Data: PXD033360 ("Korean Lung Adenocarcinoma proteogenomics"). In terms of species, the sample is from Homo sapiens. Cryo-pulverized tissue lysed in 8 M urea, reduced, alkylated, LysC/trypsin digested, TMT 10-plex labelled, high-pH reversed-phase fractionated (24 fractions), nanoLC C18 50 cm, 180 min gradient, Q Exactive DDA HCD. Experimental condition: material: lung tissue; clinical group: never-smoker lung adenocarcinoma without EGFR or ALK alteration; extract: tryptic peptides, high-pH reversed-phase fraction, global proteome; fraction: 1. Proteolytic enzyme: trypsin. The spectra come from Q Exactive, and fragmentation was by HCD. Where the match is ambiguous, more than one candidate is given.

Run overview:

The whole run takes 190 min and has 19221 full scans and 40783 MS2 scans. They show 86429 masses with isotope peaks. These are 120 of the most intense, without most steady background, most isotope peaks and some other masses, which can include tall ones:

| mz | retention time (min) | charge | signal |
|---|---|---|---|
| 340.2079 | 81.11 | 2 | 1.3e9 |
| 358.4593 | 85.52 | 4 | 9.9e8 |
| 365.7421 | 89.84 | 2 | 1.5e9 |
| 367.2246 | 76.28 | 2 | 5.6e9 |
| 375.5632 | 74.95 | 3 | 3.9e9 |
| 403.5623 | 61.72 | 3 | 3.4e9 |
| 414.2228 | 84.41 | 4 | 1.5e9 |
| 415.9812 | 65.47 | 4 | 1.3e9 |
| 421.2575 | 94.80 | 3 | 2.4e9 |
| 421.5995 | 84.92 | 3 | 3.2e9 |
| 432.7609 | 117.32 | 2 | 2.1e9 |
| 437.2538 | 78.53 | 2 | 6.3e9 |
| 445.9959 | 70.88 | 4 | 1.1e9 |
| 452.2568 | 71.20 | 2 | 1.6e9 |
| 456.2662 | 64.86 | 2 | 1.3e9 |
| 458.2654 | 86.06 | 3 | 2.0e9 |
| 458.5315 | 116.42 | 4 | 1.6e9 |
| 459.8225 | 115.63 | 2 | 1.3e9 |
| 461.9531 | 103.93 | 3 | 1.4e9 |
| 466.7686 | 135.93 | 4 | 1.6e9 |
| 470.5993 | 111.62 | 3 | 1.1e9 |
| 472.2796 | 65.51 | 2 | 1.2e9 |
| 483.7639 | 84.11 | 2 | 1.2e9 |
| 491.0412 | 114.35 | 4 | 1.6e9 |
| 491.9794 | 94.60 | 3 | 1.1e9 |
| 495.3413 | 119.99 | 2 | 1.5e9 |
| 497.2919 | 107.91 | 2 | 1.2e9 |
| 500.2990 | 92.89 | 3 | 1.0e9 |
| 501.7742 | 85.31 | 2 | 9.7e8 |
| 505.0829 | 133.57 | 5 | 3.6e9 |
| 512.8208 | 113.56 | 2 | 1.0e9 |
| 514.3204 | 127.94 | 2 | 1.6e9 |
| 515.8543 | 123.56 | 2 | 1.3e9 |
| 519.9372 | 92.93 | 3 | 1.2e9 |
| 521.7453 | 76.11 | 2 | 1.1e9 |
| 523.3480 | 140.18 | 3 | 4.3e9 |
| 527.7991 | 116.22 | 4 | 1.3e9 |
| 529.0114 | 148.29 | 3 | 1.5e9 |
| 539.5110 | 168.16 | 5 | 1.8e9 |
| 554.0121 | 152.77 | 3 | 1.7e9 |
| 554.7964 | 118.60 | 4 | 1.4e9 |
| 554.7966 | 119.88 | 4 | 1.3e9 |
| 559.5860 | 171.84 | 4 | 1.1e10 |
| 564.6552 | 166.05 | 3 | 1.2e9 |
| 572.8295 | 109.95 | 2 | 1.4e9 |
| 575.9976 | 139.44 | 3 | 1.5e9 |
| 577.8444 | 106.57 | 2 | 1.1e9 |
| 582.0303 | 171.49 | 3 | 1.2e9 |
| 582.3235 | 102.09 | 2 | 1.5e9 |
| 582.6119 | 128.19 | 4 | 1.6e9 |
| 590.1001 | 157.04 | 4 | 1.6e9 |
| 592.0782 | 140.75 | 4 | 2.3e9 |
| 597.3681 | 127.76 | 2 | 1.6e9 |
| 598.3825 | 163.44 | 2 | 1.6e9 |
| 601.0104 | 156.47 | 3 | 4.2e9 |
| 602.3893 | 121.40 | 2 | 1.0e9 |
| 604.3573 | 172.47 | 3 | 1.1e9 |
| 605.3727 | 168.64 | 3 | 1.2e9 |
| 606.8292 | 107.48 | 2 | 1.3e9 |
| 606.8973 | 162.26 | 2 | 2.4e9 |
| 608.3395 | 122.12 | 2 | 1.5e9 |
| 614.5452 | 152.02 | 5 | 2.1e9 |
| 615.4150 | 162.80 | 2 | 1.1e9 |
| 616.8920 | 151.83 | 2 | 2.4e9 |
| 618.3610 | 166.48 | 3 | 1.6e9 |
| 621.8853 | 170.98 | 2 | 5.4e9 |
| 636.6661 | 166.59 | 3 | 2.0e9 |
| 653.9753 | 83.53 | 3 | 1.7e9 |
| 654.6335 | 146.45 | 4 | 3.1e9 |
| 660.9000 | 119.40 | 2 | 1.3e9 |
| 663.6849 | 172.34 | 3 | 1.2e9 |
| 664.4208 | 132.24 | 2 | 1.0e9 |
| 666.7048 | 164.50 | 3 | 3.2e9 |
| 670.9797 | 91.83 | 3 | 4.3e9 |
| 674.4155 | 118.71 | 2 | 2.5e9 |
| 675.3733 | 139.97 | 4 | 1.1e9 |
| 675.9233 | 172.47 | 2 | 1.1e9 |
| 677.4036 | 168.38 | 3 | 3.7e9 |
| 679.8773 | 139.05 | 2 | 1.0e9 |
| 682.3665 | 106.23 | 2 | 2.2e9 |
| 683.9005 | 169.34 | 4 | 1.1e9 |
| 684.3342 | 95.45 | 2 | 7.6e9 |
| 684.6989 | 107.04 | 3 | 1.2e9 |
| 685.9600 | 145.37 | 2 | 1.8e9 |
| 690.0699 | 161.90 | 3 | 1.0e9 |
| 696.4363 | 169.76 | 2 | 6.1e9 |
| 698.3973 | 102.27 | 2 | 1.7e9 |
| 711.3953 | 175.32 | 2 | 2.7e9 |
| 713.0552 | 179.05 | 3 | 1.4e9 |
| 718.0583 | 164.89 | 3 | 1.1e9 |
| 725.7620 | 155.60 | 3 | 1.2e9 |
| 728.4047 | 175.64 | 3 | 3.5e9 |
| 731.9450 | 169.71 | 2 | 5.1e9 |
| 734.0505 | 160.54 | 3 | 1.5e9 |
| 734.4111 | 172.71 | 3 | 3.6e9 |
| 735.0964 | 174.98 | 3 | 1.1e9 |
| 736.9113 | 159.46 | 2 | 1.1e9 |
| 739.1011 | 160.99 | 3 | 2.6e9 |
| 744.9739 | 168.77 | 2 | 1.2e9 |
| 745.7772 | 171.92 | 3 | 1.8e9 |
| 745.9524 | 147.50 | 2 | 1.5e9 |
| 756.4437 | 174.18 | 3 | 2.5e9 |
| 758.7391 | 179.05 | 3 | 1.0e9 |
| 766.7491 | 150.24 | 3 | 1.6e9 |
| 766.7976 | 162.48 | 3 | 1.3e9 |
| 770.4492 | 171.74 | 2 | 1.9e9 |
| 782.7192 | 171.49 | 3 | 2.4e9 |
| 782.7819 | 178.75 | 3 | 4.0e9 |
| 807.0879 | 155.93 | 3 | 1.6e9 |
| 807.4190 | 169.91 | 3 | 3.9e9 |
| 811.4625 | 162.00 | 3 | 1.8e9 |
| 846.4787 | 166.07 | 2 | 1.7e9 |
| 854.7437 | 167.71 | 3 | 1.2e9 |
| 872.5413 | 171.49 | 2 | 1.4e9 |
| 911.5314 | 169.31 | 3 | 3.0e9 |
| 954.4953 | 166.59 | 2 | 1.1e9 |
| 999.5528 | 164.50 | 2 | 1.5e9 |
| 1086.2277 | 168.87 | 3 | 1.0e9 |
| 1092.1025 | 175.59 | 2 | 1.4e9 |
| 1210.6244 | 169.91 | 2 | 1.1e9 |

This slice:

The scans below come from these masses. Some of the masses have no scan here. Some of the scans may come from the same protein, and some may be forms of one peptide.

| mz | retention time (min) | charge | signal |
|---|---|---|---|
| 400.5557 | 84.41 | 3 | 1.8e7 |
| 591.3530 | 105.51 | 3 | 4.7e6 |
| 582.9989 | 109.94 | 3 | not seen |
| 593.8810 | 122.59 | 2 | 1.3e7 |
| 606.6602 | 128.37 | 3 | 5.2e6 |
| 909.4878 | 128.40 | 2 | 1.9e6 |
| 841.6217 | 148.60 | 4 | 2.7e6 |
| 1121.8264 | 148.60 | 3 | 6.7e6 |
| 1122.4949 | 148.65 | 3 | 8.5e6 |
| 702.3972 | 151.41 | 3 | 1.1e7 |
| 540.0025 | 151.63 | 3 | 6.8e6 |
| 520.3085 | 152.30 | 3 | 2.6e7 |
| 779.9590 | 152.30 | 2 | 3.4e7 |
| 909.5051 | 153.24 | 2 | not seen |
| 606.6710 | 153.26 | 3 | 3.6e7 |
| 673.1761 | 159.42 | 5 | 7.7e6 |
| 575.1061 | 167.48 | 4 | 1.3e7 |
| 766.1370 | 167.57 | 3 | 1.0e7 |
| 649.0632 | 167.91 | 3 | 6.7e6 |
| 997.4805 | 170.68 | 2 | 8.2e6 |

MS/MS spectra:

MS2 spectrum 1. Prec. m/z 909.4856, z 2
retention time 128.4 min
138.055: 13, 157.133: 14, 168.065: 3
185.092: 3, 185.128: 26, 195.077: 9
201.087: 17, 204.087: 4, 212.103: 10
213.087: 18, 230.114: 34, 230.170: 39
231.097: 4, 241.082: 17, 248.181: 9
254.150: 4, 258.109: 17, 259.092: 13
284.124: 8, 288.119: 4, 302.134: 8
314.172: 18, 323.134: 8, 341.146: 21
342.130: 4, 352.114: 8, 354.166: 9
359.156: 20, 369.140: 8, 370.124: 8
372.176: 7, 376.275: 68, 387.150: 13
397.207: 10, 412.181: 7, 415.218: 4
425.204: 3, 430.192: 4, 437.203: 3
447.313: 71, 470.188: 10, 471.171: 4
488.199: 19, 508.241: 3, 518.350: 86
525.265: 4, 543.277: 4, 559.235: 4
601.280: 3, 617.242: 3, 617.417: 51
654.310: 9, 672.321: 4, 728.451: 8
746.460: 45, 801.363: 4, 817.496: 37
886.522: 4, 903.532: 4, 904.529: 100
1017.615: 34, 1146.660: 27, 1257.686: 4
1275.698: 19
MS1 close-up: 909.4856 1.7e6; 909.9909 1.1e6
Peak annotations: y1 376.275, y2 447.313, y3 518.350, y4 617.417, y5 746.460, y6 817.496, y7 904.529, y8 1017.615, y9 1146.660, y10 1275.698, b2 185.128, b3 314.172, b4 415.218, b5 543.277, b6 672.321, b7 801.363, y5-H2O 728.451, y7-H2O 886.522, y10-H2O 1257.686, b4-H2O 397.207, b5-H2O 525.265, b6-H2O 654.310, a2 157.133, internal-AE 201.087, internal-TQ-H2O 212.103, internal-ET-H2O 213.087, internal-TQ 230.114, internal-ET 231.097, internal-EE-H2O 241.082, internal-QE 258.109, internal-EE 259.092, internal-AET-H2O 284.124, internal-SAE 288.119, internal-AET 302.134, internal-ETQ-H2O 341.146, internal-EEI-H2O 354.166, internal-ETQ 359.156, internal-QEE-H2O 369.140, internal-EEI 372.176, internal-QEE 387.150, internal-AETQ 430.192, internal-ETQE 488.199, cleaved tag 230.170
What it could be:
#1 LAETQEEISAEVAAK[+229.1629] | 99%
From: Putative RNA-binding protein Luc7-like 2 (LUC7L2, Q9Y383)

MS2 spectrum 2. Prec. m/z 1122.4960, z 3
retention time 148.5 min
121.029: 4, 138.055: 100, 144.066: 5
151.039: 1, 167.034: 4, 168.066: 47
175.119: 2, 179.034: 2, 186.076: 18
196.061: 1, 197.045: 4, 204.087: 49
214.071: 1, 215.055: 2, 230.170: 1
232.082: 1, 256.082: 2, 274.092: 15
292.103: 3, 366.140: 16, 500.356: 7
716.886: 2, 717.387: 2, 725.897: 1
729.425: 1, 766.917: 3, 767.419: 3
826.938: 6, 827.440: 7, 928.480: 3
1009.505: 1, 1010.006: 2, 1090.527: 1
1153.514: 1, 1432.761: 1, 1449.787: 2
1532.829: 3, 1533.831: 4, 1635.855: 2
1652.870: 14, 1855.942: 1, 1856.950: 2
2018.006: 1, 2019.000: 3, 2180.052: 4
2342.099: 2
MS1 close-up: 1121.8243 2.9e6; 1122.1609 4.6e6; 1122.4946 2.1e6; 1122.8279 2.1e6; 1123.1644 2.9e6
Peak annotations: y1 175.119, y4 500.356, y6 729.425, HexNAc fragment 138.055, HexNAc fragment 144.066, HexNAc-2H2O 168.066, HexNAc-H2O 186.076, HexNAc 204.087, NeuAc-H2O 274.092, NeuAc 292.103, HexHexNAc 366.140, Y1++ 826.938, Y2++ 928.480, Y3++ 1009.505, Y4++ 1090.527, Y0 1449.787, Y1 1652.870, Y2 1855.942, Y3 2018.006, Y4 2180.052, Y5 2342.099, cleaved tag 230.170, Y1++ isotope 827.440, Y3++ isotope 1010.006, Y2 isotope 1856.950, Y3 isotope 2019.000
What it could be:
#1 [+229.1629]-N[+1913.6770]FTENDLLVR at M+2 | 90%
From: Prothrombin (F2, P00734)

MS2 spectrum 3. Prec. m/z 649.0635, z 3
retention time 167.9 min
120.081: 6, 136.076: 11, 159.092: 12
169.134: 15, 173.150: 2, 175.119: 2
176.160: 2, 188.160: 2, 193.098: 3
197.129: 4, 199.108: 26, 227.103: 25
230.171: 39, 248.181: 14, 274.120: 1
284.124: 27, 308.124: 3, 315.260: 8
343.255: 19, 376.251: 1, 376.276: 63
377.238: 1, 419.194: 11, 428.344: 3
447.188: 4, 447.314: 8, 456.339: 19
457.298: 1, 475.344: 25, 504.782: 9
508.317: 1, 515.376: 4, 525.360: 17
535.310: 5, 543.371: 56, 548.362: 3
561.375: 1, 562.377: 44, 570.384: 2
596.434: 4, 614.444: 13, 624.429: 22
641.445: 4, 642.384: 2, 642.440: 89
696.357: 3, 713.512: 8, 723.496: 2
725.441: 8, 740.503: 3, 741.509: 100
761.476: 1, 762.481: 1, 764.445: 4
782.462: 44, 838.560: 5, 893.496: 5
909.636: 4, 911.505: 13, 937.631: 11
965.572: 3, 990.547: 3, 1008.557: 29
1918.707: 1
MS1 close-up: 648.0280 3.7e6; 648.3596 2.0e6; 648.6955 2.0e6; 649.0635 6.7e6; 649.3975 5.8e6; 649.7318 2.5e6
Peak annotations: y1 376.276, y2 475.344, y3 562.377, y4 725.441, y5 782.462, y6 911.505, y7 1008.557, y7++ 504.782, b1 343.255, b2 456.339, b3 543.371, b4 642.440, b5 741.509, b6 838.560, b7 937.631, y5-H2O 764.445, y6-H2O 893.496, y7-H2O 990.547, b3-H2O 525.360, b4-H2O 624.429, b5-H2O 723.496, a1 315.260, a2 428.344, a3 515.376, a4 614.444, a5 713.512, a7 909.636, internal-VP-CO 169.134, internal-VP 197.129, internal-PE-CO 199.108, internal-PE 227.103, internal-PEG 284.124, internal-GYS 308.124, internal-PEGY 447.188, Imm-Y 136.076, cleaved tag 230.171
What it could be:
#1 [+229.1629]-LLSVVPVPEGYSVK[+229.1629] | 99%
From: Adipose-secreted signaling protein (ADISSP, Q9GZN8)

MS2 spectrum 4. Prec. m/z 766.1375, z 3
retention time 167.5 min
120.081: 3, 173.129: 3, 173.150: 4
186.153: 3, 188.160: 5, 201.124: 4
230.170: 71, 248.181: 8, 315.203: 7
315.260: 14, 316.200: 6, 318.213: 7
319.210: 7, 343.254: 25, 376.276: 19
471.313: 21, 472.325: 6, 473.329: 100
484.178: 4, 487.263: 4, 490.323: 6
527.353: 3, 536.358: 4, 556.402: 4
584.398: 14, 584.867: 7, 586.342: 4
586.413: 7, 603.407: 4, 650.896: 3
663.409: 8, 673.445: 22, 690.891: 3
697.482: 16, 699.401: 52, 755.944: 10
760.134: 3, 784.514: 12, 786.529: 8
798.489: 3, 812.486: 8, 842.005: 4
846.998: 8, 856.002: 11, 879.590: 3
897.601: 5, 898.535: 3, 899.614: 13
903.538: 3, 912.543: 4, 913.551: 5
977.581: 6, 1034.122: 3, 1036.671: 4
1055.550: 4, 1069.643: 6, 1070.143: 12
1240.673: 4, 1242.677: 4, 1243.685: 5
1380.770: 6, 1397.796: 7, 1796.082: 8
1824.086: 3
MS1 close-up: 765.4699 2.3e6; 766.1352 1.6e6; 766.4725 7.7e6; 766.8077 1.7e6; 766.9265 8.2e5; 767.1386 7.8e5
Peak annotations: y1 376.276, y2 473.329, y3 586.413, y4 673.445, y5 786.529, y6 899.614, y14++ 913.551, y15++ 977.581, b1 343.254, b2 471.313, b3 584.398, b4 697.482, b5 784.514, b6 897.601, b7++ 527.353, b8++ 584.867, b10 1397.796, b10++ 699.401, b11++ 755.944, b12++ 812.486, b13++ 856.002, b14 1824.086, b14++ 912.543, b6-H2O 879.590, b7-NH3 1036.671, b10-NH3 1380.770, b10-NH3++ 690.891, b13-H2O++ 846.998, b14-H2O++ 903.538, a1 315.260, a3 556.402, a14 1796.082, precursor-H2O+++ 760.134, internal-LS-CO 173.129, internal-LS 201.124, cleaved tag 230.170
What it could be:
#1 [+229.1629]-LQILSLRDNDLISLPK[+229.1629] | 99%
From: Ras suppressor protein 1 (RSU1, Q15404)

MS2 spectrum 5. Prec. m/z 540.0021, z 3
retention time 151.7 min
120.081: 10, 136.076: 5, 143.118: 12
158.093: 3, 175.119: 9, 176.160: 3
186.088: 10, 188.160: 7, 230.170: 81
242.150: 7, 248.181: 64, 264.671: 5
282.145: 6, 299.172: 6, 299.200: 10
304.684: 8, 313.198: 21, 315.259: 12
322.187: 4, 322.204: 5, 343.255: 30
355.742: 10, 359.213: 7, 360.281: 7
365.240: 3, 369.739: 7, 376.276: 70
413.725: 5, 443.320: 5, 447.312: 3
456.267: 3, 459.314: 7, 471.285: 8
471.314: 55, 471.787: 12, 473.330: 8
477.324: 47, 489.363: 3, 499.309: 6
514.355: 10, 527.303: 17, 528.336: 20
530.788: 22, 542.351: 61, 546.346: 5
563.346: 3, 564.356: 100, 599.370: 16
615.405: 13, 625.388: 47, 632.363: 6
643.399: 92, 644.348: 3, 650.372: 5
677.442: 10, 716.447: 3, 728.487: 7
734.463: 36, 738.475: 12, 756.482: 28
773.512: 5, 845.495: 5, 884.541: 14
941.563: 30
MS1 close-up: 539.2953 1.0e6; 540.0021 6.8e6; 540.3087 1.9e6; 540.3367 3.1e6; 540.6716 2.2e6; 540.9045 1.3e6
Peak annotations: y1 376.276, y2 477.324, y3 564.356, y4 677.442, y5 734.463, b1 343.255, b2 471.314, b3 542.351, b4 643.399, b5 756.482, b6 884.541, b7 941.563, y2-H2O 459.314, y3-H2O 546.346, y5-H2O 716.447, y6-NH3 845.495, b4-H2O 625.388, b5-H2O 738.475, a1 315.259, a2 443.320, a3 514.355, a4 615.405, a5 728.487, internal-QG-CO 158.093, internal-QG 186.088, internal-LQ 242.150, internal-LQG 299.172, cleaved tag 230.170
What it could be:
#1 [+229.1629]-LQATLQGLSTK[+229.1629] | 99%
From: Ras GTPase-activating-like protein IQGAP3 (IQGAP3, Q86VI3)

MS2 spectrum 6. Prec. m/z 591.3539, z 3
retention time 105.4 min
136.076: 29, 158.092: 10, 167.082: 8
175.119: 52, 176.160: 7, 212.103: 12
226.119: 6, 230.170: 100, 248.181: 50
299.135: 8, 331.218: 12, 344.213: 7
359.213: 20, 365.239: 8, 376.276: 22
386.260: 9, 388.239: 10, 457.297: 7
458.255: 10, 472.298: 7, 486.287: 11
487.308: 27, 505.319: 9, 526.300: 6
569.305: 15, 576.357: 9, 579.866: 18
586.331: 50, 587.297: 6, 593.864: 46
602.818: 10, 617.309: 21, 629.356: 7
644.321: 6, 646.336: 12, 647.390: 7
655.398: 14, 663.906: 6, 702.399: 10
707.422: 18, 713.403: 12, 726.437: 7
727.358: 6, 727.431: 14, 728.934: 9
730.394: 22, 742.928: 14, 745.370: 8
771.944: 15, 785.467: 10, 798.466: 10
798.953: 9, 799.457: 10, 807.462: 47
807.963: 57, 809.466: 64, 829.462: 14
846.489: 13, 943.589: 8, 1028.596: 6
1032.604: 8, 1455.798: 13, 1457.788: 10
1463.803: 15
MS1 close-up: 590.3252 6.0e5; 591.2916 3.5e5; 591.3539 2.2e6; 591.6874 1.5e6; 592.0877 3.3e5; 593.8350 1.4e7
Peak annotations: y1 175.119, y6 586.331, y7 943.589, y7++ 472.298, y12++ 663.906, y13++ 707.422, b1 359.213, b5 617.309, b6 730.394, b7 829.462, b8++ 593.864, b12++ 742.928, y1-NH3 158.092, y6-NH3 569.305, y12-NH3++ 655.398, a1 331.218, a6 702.399, internal-PGG 212.103, internal-PGGS 299.135, cleaved tag 230.170
What it could be:
#1 [+229.1629]-ESGGGLVK[+229.1629]PGGSLR | 99%
From: Immunoglobulin heavy variable 3-11 (IGHV3-11, P01762) (or a close relative)

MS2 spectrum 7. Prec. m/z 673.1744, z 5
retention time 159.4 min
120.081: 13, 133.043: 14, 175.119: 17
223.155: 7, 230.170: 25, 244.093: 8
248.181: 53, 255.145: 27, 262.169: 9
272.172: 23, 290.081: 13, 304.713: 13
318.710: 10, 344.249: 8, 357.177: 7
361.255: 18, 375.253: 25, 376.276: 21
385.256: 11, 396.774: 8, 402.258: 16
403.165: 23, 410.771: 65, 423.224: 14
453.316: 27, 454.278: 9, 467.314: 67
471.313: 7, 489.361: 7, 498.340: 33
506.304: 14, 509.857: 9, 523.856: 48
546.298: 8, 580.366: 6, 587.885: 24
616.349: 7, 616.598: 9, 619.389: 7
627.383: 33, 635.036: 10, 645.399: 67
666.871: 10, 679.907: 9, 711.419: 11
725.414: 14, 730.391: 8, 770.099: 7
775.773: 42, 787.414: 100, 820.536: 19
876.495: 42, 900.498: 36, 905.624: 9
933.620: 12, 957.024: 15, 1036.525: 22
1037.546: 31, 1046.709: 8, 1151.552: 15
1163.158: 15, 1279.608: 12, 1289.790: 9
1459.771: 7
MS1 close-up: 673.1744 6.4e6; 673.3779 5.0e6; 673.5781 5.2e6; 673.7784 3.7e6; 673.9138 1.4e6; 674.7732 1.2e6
Peak annotations: y1 175.119, y2 272.172, y3 385.256, y4 498.340, y5 627.383, y6 787.414, y7 900.498, y12 1459.771, y12++ 730.391, y16++ 957.024, b2++ 262.169, b3++ 318.710, b4++ 375.253, b5 820.536, b5++ 410.771, b6 933.620, b6++ 467.314, b7 1046.709, b7++ 523.856, b8++ 587.885, b9 1289.790, b9++ 645.399, b10++ 725.414, b14+++ 635.036, b18++ 1163.158, b18+++ 775.773, y2-NH3 255.145, b2-NH3 506.304, b3-NH3 619.389, b5-NH3++ 402.258, a6 905.624, internal-QD 244.093, internal-C[+57.0215]E 290.081, internal-LQD 357.177, internal-LC[+57.0215]E 403.165, internal-PPID 423.224, internal-PSLR 454.278, Imm-C(cam) 133.043, cleaved tag 230.170
What it could be:
#1 [+229.1629]-RHILAILQDC[+57.0215]PSLRPPIDHLC[+57.0215]ELLPR | 99%
From: NADPH--cytochrome P450 reductase (POR, P16435)

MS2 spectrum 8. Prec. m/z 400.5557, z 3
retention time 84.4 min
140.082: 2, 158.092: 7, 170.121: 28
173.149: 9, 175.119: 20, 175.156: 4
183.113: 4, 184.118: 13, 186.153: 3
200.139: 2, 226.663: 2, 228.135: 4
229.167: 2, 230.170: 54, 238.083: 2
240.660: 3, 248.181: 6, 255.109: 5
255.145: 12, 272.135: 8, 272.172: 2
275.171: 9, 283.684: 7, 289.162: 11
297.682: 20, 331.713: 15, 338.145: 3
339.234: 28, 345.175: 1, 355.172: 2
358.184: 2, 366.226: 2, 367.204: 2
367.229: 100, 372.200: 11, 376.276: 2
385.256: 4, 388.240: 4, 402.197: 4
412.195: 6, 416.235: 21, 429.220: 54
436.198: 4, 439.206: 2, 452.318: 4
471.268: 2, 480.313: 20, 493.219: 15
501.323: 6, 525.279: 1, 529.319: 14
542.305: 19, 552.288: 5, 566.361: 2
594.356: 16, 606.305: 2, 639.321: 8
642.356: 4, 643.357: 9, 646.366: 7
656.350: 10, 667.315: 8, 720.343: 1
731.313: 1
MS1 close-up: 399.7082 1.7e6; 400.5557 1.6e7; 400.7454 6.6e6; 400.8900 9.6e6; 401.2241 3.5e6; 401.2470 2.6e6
Peak annotations: y1 175.119, y2 289.162, y3 436.198, y4 493.219, y5 606.305, y6 720.343, b1 367.229, b1++ 184.118, b2 480.313, b2++ 240.660, b3 594.356, b3++ 297.682, y1-NH3 158.092, y2-NH3 272.135, y3-CH4SO 372.200, y4-CH4SO 429.220, y5-CH4SO 542.305, y6-CH4SO 656.350, a1 339.234, a2 452.318, a3 566.361, internal-LN-CO 200.139, internal-LN 228.135, cleaved tag 230.170
What it could be:
#1 [+229.1629]-HLNLGM[+15.9949]NR | 99%
From: Ras suppressor protein 1 (RSU1, Q15404)

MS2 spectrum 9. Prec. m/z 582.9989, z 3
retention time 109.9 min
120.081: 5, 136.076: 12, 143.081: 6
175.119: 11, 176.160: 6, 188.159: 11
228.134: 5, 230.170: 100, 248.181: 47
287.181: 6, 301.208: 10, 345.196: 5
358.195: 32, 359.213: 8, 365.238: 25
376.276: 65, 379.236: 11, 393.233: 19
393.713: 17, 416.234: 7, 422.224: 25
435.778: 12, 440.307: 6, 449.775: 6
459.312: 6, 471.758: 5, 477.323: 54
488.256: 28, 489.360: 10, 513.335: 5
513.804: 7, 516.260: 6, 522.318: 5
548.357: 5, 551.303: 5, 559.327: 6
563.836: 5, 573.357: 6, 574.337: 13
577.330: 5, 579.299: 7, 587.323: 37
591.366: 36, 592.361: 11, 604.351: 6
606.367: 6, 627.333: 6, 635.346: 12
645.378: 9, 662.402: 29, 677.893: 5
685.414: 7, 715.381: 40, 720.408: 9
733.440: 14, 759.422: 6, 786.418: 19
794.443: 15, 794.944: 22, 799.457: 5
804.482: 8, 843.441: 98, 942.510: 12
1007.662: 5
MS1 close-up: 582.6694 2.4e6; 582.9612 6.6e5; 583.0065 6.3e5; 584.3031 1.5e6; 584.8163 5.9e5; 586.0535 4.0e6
Peak annotations: y1 376.276, y2 477.323, y3 591.366, y4 662.402, y5 733.440, y6 804.482, b1 359.213, b2 488.256, b3 587.323, b4 715.381, b5 786.418, b6 843.441, b7 942.510, y2-H2O 459.312, y3-H2O 573.357, y3-NH3 574.337, y3-H2O++ 287.181, y4-NH3 645.378, a3 559.327, internal-AA 143.081, internal-VQ 228.134, cleaved tag 230.170
What it could be:
#1 [+229.1629]-EEVQAGVAAANTK[+229.1629] at M+1 | 99%
From: Ras GTPase-activating-like protein IQGAP3 (IQGAP3, Q86VI3)

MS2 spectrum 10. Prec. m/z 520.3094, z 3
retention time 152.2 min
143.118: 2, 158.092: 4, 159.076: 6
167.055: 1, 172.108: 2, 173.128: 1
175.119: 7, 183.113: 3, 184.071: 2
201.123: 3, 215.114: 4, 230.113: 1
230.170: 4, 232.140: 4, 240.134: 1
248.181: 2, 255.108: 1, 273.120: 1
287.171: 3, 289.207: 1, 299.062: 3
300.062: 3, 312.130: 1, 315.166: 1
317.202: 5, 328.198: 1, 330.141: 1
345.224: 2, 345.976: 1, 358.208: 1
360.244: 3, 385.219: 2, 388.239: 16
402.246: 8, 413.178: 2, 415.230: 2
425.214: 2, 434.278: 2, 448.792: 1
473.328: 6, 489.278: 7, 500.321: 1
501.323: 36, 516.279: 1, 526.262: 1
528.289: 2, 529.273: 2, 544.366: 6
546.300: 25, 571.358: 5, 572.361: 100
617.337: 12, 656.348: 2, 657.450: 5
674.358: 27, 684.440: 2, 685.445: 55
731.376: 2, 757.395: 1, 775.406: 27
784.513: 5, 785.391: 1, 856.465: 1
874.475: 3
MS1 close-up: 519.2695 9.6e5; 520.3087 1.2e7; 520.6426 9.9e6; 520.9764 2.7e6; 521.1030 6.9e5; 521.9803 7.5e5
Peak annotations: y1 175.119, y2 232.140, y3 345.224, y4 402.246, y5 489.278, y6 546.300, y7 617.337, y8 674.358, y9 775.406, y10 874.475, b1 317.202, b2 388.239, b3 501.323, b4 572.361, b5 685.445, b6 784.513, y1-NH3 158.092, y2-NH3 215.114, y3-NH3 328.198, y4-NH3 385.219, y6-H2O 528.289, y6-NH3 529.273, y8-H2O 656.348, y9-H2O 757.395, y10-H2O 856.465, a1 289.207, a2 360.244, a3 473.328, a4 544.366, a5 657.450, internal-TG 159.076, internal-VT-CO 173.128, internal-VT-H2O 183.113, internal-VT 201.123, internal-TGA 230.113, internal-GAGS 273.120, internal-GSGI 315.166, cleaved tag 230.170
What it could be:
#1 [+229.1629]-SALALVTGAGSGIGR | 99%
From: (3R)-3-hydroxyacyl-CoA dehydrogenase (HSD17B8, Q92506)

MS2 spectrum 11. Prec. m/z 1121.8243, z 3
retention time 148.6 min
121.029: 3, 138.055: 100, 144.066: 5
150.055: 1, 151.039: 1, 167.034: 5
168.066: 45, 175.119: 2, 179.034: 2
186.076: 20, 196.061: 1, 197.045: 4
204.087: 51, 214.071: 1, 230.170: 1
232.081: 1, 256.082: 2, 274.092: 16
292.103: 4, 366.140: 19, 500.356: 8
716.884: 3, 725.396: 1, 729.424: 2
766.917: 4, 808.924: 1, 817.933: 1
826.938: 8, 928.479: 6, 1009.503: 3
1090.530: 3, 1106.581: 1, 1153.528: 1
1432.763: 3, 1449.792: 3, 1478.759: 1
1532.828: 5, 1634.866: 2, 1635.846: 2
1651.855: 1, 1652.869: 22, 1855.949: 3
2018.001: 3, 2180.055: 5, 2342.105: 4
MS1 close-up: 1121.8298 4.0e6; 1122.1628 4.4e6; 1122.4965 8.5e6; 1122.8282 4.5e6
Peak annotations: y1 175.119, y4 500.356, y6 729.424, y9 1106.581, HexNAc fragment 138.055, HexNAc fragment 144.066, HexNAc-2H2O 168.066, HexNAc-H2O 186.076, HexNAc 204.087, NeuAc-H2O 274.092, NeuAc 292.103, HexHexNAc 366.140, Y0++ 725.396, Y1++ 826.938, Y2++ 928.479, Y3++ 1009.503, Y4++ 1090.530, Y0 1449.792, Y1 1652.869, Y2 1855.949, Y3 2018.001, Y4 2180.055, Y5 2342.105, cleaved tag 230.170
What it could be:
#1 [+229.1629]-N[+1913.6770]FTENDLLVR | 90%
From: Prothrombin (F2, P00734)

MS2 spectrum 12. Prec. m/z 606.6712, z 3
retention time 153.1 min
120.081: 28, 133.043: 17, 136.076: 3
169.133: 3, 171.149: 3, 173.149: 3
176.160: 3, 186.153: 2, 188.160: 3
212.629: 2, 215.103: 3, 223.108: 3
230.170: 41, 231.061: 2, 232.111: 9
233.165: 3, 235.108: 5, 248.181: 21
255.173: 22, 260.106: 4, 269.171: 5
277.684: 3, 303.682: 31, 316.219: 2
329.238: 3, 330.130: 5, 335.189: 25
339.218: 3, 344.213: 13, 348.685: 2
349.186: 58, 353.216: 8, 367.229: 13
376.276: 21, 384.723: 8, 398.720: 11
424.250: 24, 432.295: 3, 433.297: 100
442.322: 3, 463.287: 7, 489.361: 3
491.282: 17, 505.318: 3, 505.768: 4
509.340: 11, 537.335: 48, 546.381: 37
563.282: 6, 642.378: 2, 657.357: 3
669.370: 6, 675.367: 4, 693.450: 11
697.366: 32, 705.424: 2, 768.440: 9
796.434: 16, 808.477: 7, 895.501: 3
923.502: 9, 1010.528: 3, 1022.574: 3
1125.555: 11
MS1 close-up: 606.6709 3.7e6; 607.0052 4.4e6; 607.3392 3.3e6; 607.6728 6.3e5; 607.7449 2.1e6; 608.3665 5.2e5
Peak annotations: y1 376.276, y2 433.297, y3 546.381, y4 693.450, y5 808.477, y6 923.502, y7 1022.574, b1 367.229, b2 424.250, b2++ 212.629, b3 537.335, b3++ 269.171, b4 697.366, b4++ 349.186, b5 796.434, b5++ 398.720, b6 895.501, b7 1010.528, b7++ 505.768, b8 1125.555, b8++ 563.282, a3 509.340, a4 669.370, a5 768.440, internal-VD 215.103, internal-DD 231.061, internal-C[+57.0215]V-CO 232.111, internal-C[+57.0215]V 260.106, internal-VDD 330.130, Imm-F 120.081, Imm-C(cam) 133.043, cleaved tag 230.170
What it could be:
#1 [+229.1629]-HGIC[+57.0215]VVDDFLGK[+229.1629] | 99%
From: Egl nine homolog 1 (EGLN1, Q9GZT9)

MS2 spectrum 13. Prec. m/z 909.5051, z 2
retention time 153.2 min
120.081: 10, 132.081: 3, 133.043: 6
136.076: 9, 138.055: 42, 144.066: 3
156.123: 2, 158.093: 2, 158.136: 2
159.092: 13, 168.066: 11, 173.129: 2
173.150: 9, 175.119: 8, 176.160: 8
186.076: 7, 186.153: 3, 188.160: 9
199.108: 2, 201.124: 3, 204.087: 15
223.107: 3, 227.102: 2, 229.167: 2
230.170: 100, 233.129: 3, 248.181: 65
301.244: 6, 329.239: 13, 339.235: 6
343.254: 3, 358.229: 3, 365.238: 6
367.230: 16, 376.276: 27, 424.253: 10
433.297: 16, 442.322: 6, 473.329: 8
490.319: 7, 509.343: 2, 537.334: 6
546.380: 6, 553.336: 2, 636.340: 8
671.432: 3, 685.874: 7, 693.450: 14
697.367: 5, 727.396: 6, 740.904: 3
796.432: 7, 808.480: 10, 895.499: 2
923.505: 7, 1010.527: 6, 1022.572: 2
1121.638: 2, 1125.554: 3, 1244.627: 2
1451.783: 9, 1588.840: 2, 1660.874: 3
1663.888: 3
The same neutral mass as scan 12, at another charge and at about the same time. Shared peaks include that scan's b8, y1, y2, y3, y4, y5, y6 and y7.
Peak annotations: y1 376.276, y2 433.297, y3 546.380, y4 693.450, y5 808.480, y6 923.505, y7 1022.572, y8 1121.638, y11 1451.783, b1 367.230, b2 424.253, b3 537.334, b4 697.367, b5 796.432, b6 895.499, b7 1010.527, b8 1125.554, a1 339.235, a3 509.343, Imm-F 120.081, Imm-C(cam) 133.043, cleaved tag 230.170
What it could be:
#1 [+229.1629]-HGIC[+57.0215]VVDDFLGK[+229.1629] | 99%
From: Egl nine homolog 1 (EGLN1, Q9GZT9)

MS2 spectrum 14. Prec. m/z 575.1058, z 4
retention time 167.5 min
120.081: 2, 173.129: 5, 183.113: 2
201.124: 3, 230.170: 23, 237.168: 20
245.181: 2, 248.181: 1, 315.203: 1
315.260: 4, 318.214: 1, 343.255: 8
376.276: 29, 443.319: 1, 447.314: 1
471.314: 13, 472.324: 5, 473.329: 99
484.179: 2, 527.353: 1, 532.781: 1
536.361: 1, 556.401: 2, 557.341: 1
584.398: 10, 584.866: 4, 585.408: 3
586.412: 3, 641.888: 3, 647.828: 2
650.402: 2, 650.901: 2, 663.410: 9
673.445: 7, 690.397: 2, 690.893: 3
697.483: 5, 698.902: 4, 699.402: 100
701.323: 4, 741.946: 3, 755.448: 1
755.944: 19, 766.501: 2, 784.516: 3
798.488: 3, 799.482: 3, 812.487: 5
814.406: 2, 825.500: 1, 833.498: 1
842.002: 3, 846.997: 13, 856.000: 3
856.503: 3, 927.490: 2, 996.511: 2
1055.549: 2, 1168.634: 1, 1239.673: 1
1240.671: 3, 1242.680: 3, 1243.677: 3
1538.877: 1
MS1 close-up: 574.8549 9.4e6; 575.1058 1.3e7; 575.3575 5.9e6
Peak annotations: y1 376.276, y2 473.329, y2++ 237.168, y3 586.412, y4 673.445, b1 343.255, b2 471.314, b3 584.398, b4 697.483, b5 784.516, b7++ 527.353, b8++ 584.866, b9++ 641.888, b10++ 699.402, b11++ 755.944, b12++ 812.487, b13++ 856.000, b5-H2O 766.501, b10-H2O++ 690.397, b10-NH3++ 690.893, b13-H2O++ 846.997, a1 315.260, a2 443.319, a3 556.401, internal-LS-CO 173.129, internal-LS-H2O 183.113, internal-LS 201.124, cleaved tag 230.170, b13++ isotope 856.503
What it could be:
#1 [+229.1629]-LQILSLRDNDLISLPK[+229.1629] at M+1 | 99%
From: Ras suppressor protein 1 (RSU1, Q15404)

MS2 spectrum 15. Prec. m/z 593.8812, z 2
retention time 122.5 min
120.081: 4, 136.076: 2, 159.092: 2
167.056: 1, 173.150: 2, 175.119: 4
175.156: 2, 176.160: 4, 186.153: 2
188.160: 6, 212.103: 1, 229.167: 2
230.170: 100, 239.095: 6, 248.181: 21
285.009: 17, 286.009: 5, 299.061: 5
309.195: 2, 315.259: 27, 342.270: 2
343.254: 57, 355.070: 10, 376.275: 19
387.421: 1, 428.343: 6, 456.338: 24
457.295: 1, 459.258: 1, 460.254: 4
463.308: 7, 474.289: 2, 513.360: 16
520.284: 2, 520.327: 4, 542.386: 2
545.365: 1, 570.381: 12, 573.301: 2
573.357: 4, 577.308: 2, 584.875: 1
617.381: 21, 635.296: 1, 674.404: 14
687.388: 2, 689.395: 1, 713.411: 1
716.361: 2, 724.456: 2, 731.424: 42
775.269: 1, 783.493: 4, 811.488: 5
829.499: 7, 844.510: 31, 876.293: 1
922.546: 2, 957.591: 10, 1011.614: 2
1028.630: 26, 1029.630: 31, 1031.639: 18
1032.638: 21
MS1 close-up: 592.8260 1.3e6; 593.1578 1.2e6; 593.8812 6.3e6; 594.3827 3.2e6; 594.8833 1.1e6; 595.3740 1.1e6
Peak annotations: y1 376.275, y2 463.308, y3 520.327, y4 617.381, y4++ 309.195, y5 674.404, y6 731.424, y7 844.510, b1 343.254, b2 456.338, b3 513.360, b4 570.381, b6 724.456, b7 811.488, y6-H2O 713.411, a1 315.259, a2 428.343, a4 542.386, a7 783.493, precursor-H2O++ 584.875, internal-GGP 212.103, cleaved tag 230.170
What it could be:
#1 [+229.1629]-LLGGPGSK[+229.1629] | 99%
From: (3R)-3-hydroxyacyl-CoA dehydrogenase (HSD17B8, Q92506)

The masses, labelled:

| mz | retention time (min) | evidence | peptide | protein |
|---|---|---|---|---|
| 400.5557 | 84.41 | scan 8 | [+229.1629]-HLNLGM[+15.9949]NR | RSU1 |
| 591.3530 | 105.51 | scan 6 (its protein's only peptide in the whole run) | [+229.1629]-ESGGGLVK[+229.1629]PGGSLR | IGHV3-11 (or a close relative) (rests on one peptide) |
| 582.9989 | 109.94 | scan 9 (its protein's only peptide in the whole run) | [+229.1629]-EEVQAGVAAANTK[+229.1629] at M+1 | IQGAP3 (rests on one peptide) |
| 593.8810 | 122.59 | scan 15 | [+229.1629]-LLGGPGSK[+229.1629] | HSD17B8 |
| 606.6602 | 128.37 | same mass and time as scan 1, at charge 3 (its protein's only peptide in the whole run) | LAETQEEISAEVAAK[+229.1629] | LUC7L2 (rests on one peptide) |
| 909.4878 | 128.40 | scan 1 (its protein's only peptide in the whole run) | LAETQEEISAEVAAK[+229.1629] | LUC7L2 (rests on one peptide) |
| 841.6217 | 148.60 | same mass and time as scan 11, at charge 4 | [+229.1629]-N[+1913.6770]FTENDLLVR | F2 |
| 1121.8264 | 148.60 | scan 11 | [+229.1629]-N[+1913.6770]FTENDLLVR | F2 |
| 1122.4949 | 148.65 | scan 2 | [+229.1629]-N[+1913.6770]FTENDLLVR at M+2 | F2 |
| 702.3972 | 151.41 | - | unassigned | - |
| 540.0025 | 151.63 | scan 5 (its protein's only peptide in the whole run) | [+229.1629]-LQATLQGLSTK[+229.1629] | IQGAP3 (rests on one peptide) |
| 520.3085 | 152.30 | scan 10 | [+229.1629]-SALALVTGAGSGIGR | HSD17B8 |
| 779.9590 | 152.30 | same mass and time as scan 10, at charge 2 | [+229.1629]-SALALVTGAGSGIGR | HSD17B8 |
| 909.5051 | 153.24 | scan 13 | [+229.1629]-HGIC[+57.0215]VVDDFLGK[+229.1629] | EGLN1 |
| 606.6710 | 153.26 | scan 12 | [+229.1629]-HGIC[+57.0215]VVDDFLGK[+229.1629] | EGLN1 |
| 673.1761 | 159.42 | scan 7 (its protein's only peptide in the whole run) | [+229.1629]-RHILAILQDC[+57.0215]PSLRPPIDHLC[+57.0215]ELLPR | POR (rests on one peptide) |
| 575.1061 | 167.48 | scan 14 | [+229.1629]-LQILSLRDNDLISLPK[+229.1629] at M+1 | RSU1 |
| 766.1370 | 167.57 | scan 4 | [+229.1629]-LQILSLRDNDLISLPK[+229.1629] | RSU1 |
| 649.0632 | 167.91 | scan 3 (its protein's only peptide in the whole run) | [+229.1629]-LLSVVPVPEGYSVK[+229.1629] | ADISSP (rests on one peptide) |
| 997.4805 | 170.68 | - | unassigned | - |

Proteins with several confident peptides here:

- Scans 4, 8 and 14: 2 peptides of Ras suppressor protein 1 (RSU1, Q15404). These scans cover residues 90-97 and 159-174 of its 277 residues.
- Scans 5 and 9: 2 peptides of Ras GTPase-activating-like protein IQGAP3 (IQGAP3, Q86VI3). These scans cover residues 358-370 and 1487-1497 of its 1631 residues.
- Scans 10 and 15: 2 peptides of (3R)-3-hydroxyacyl-CoA dehydrogenase (HSD17B8, Q92506). These scans cover residues 11-25 and 54-61 of its 261 residues.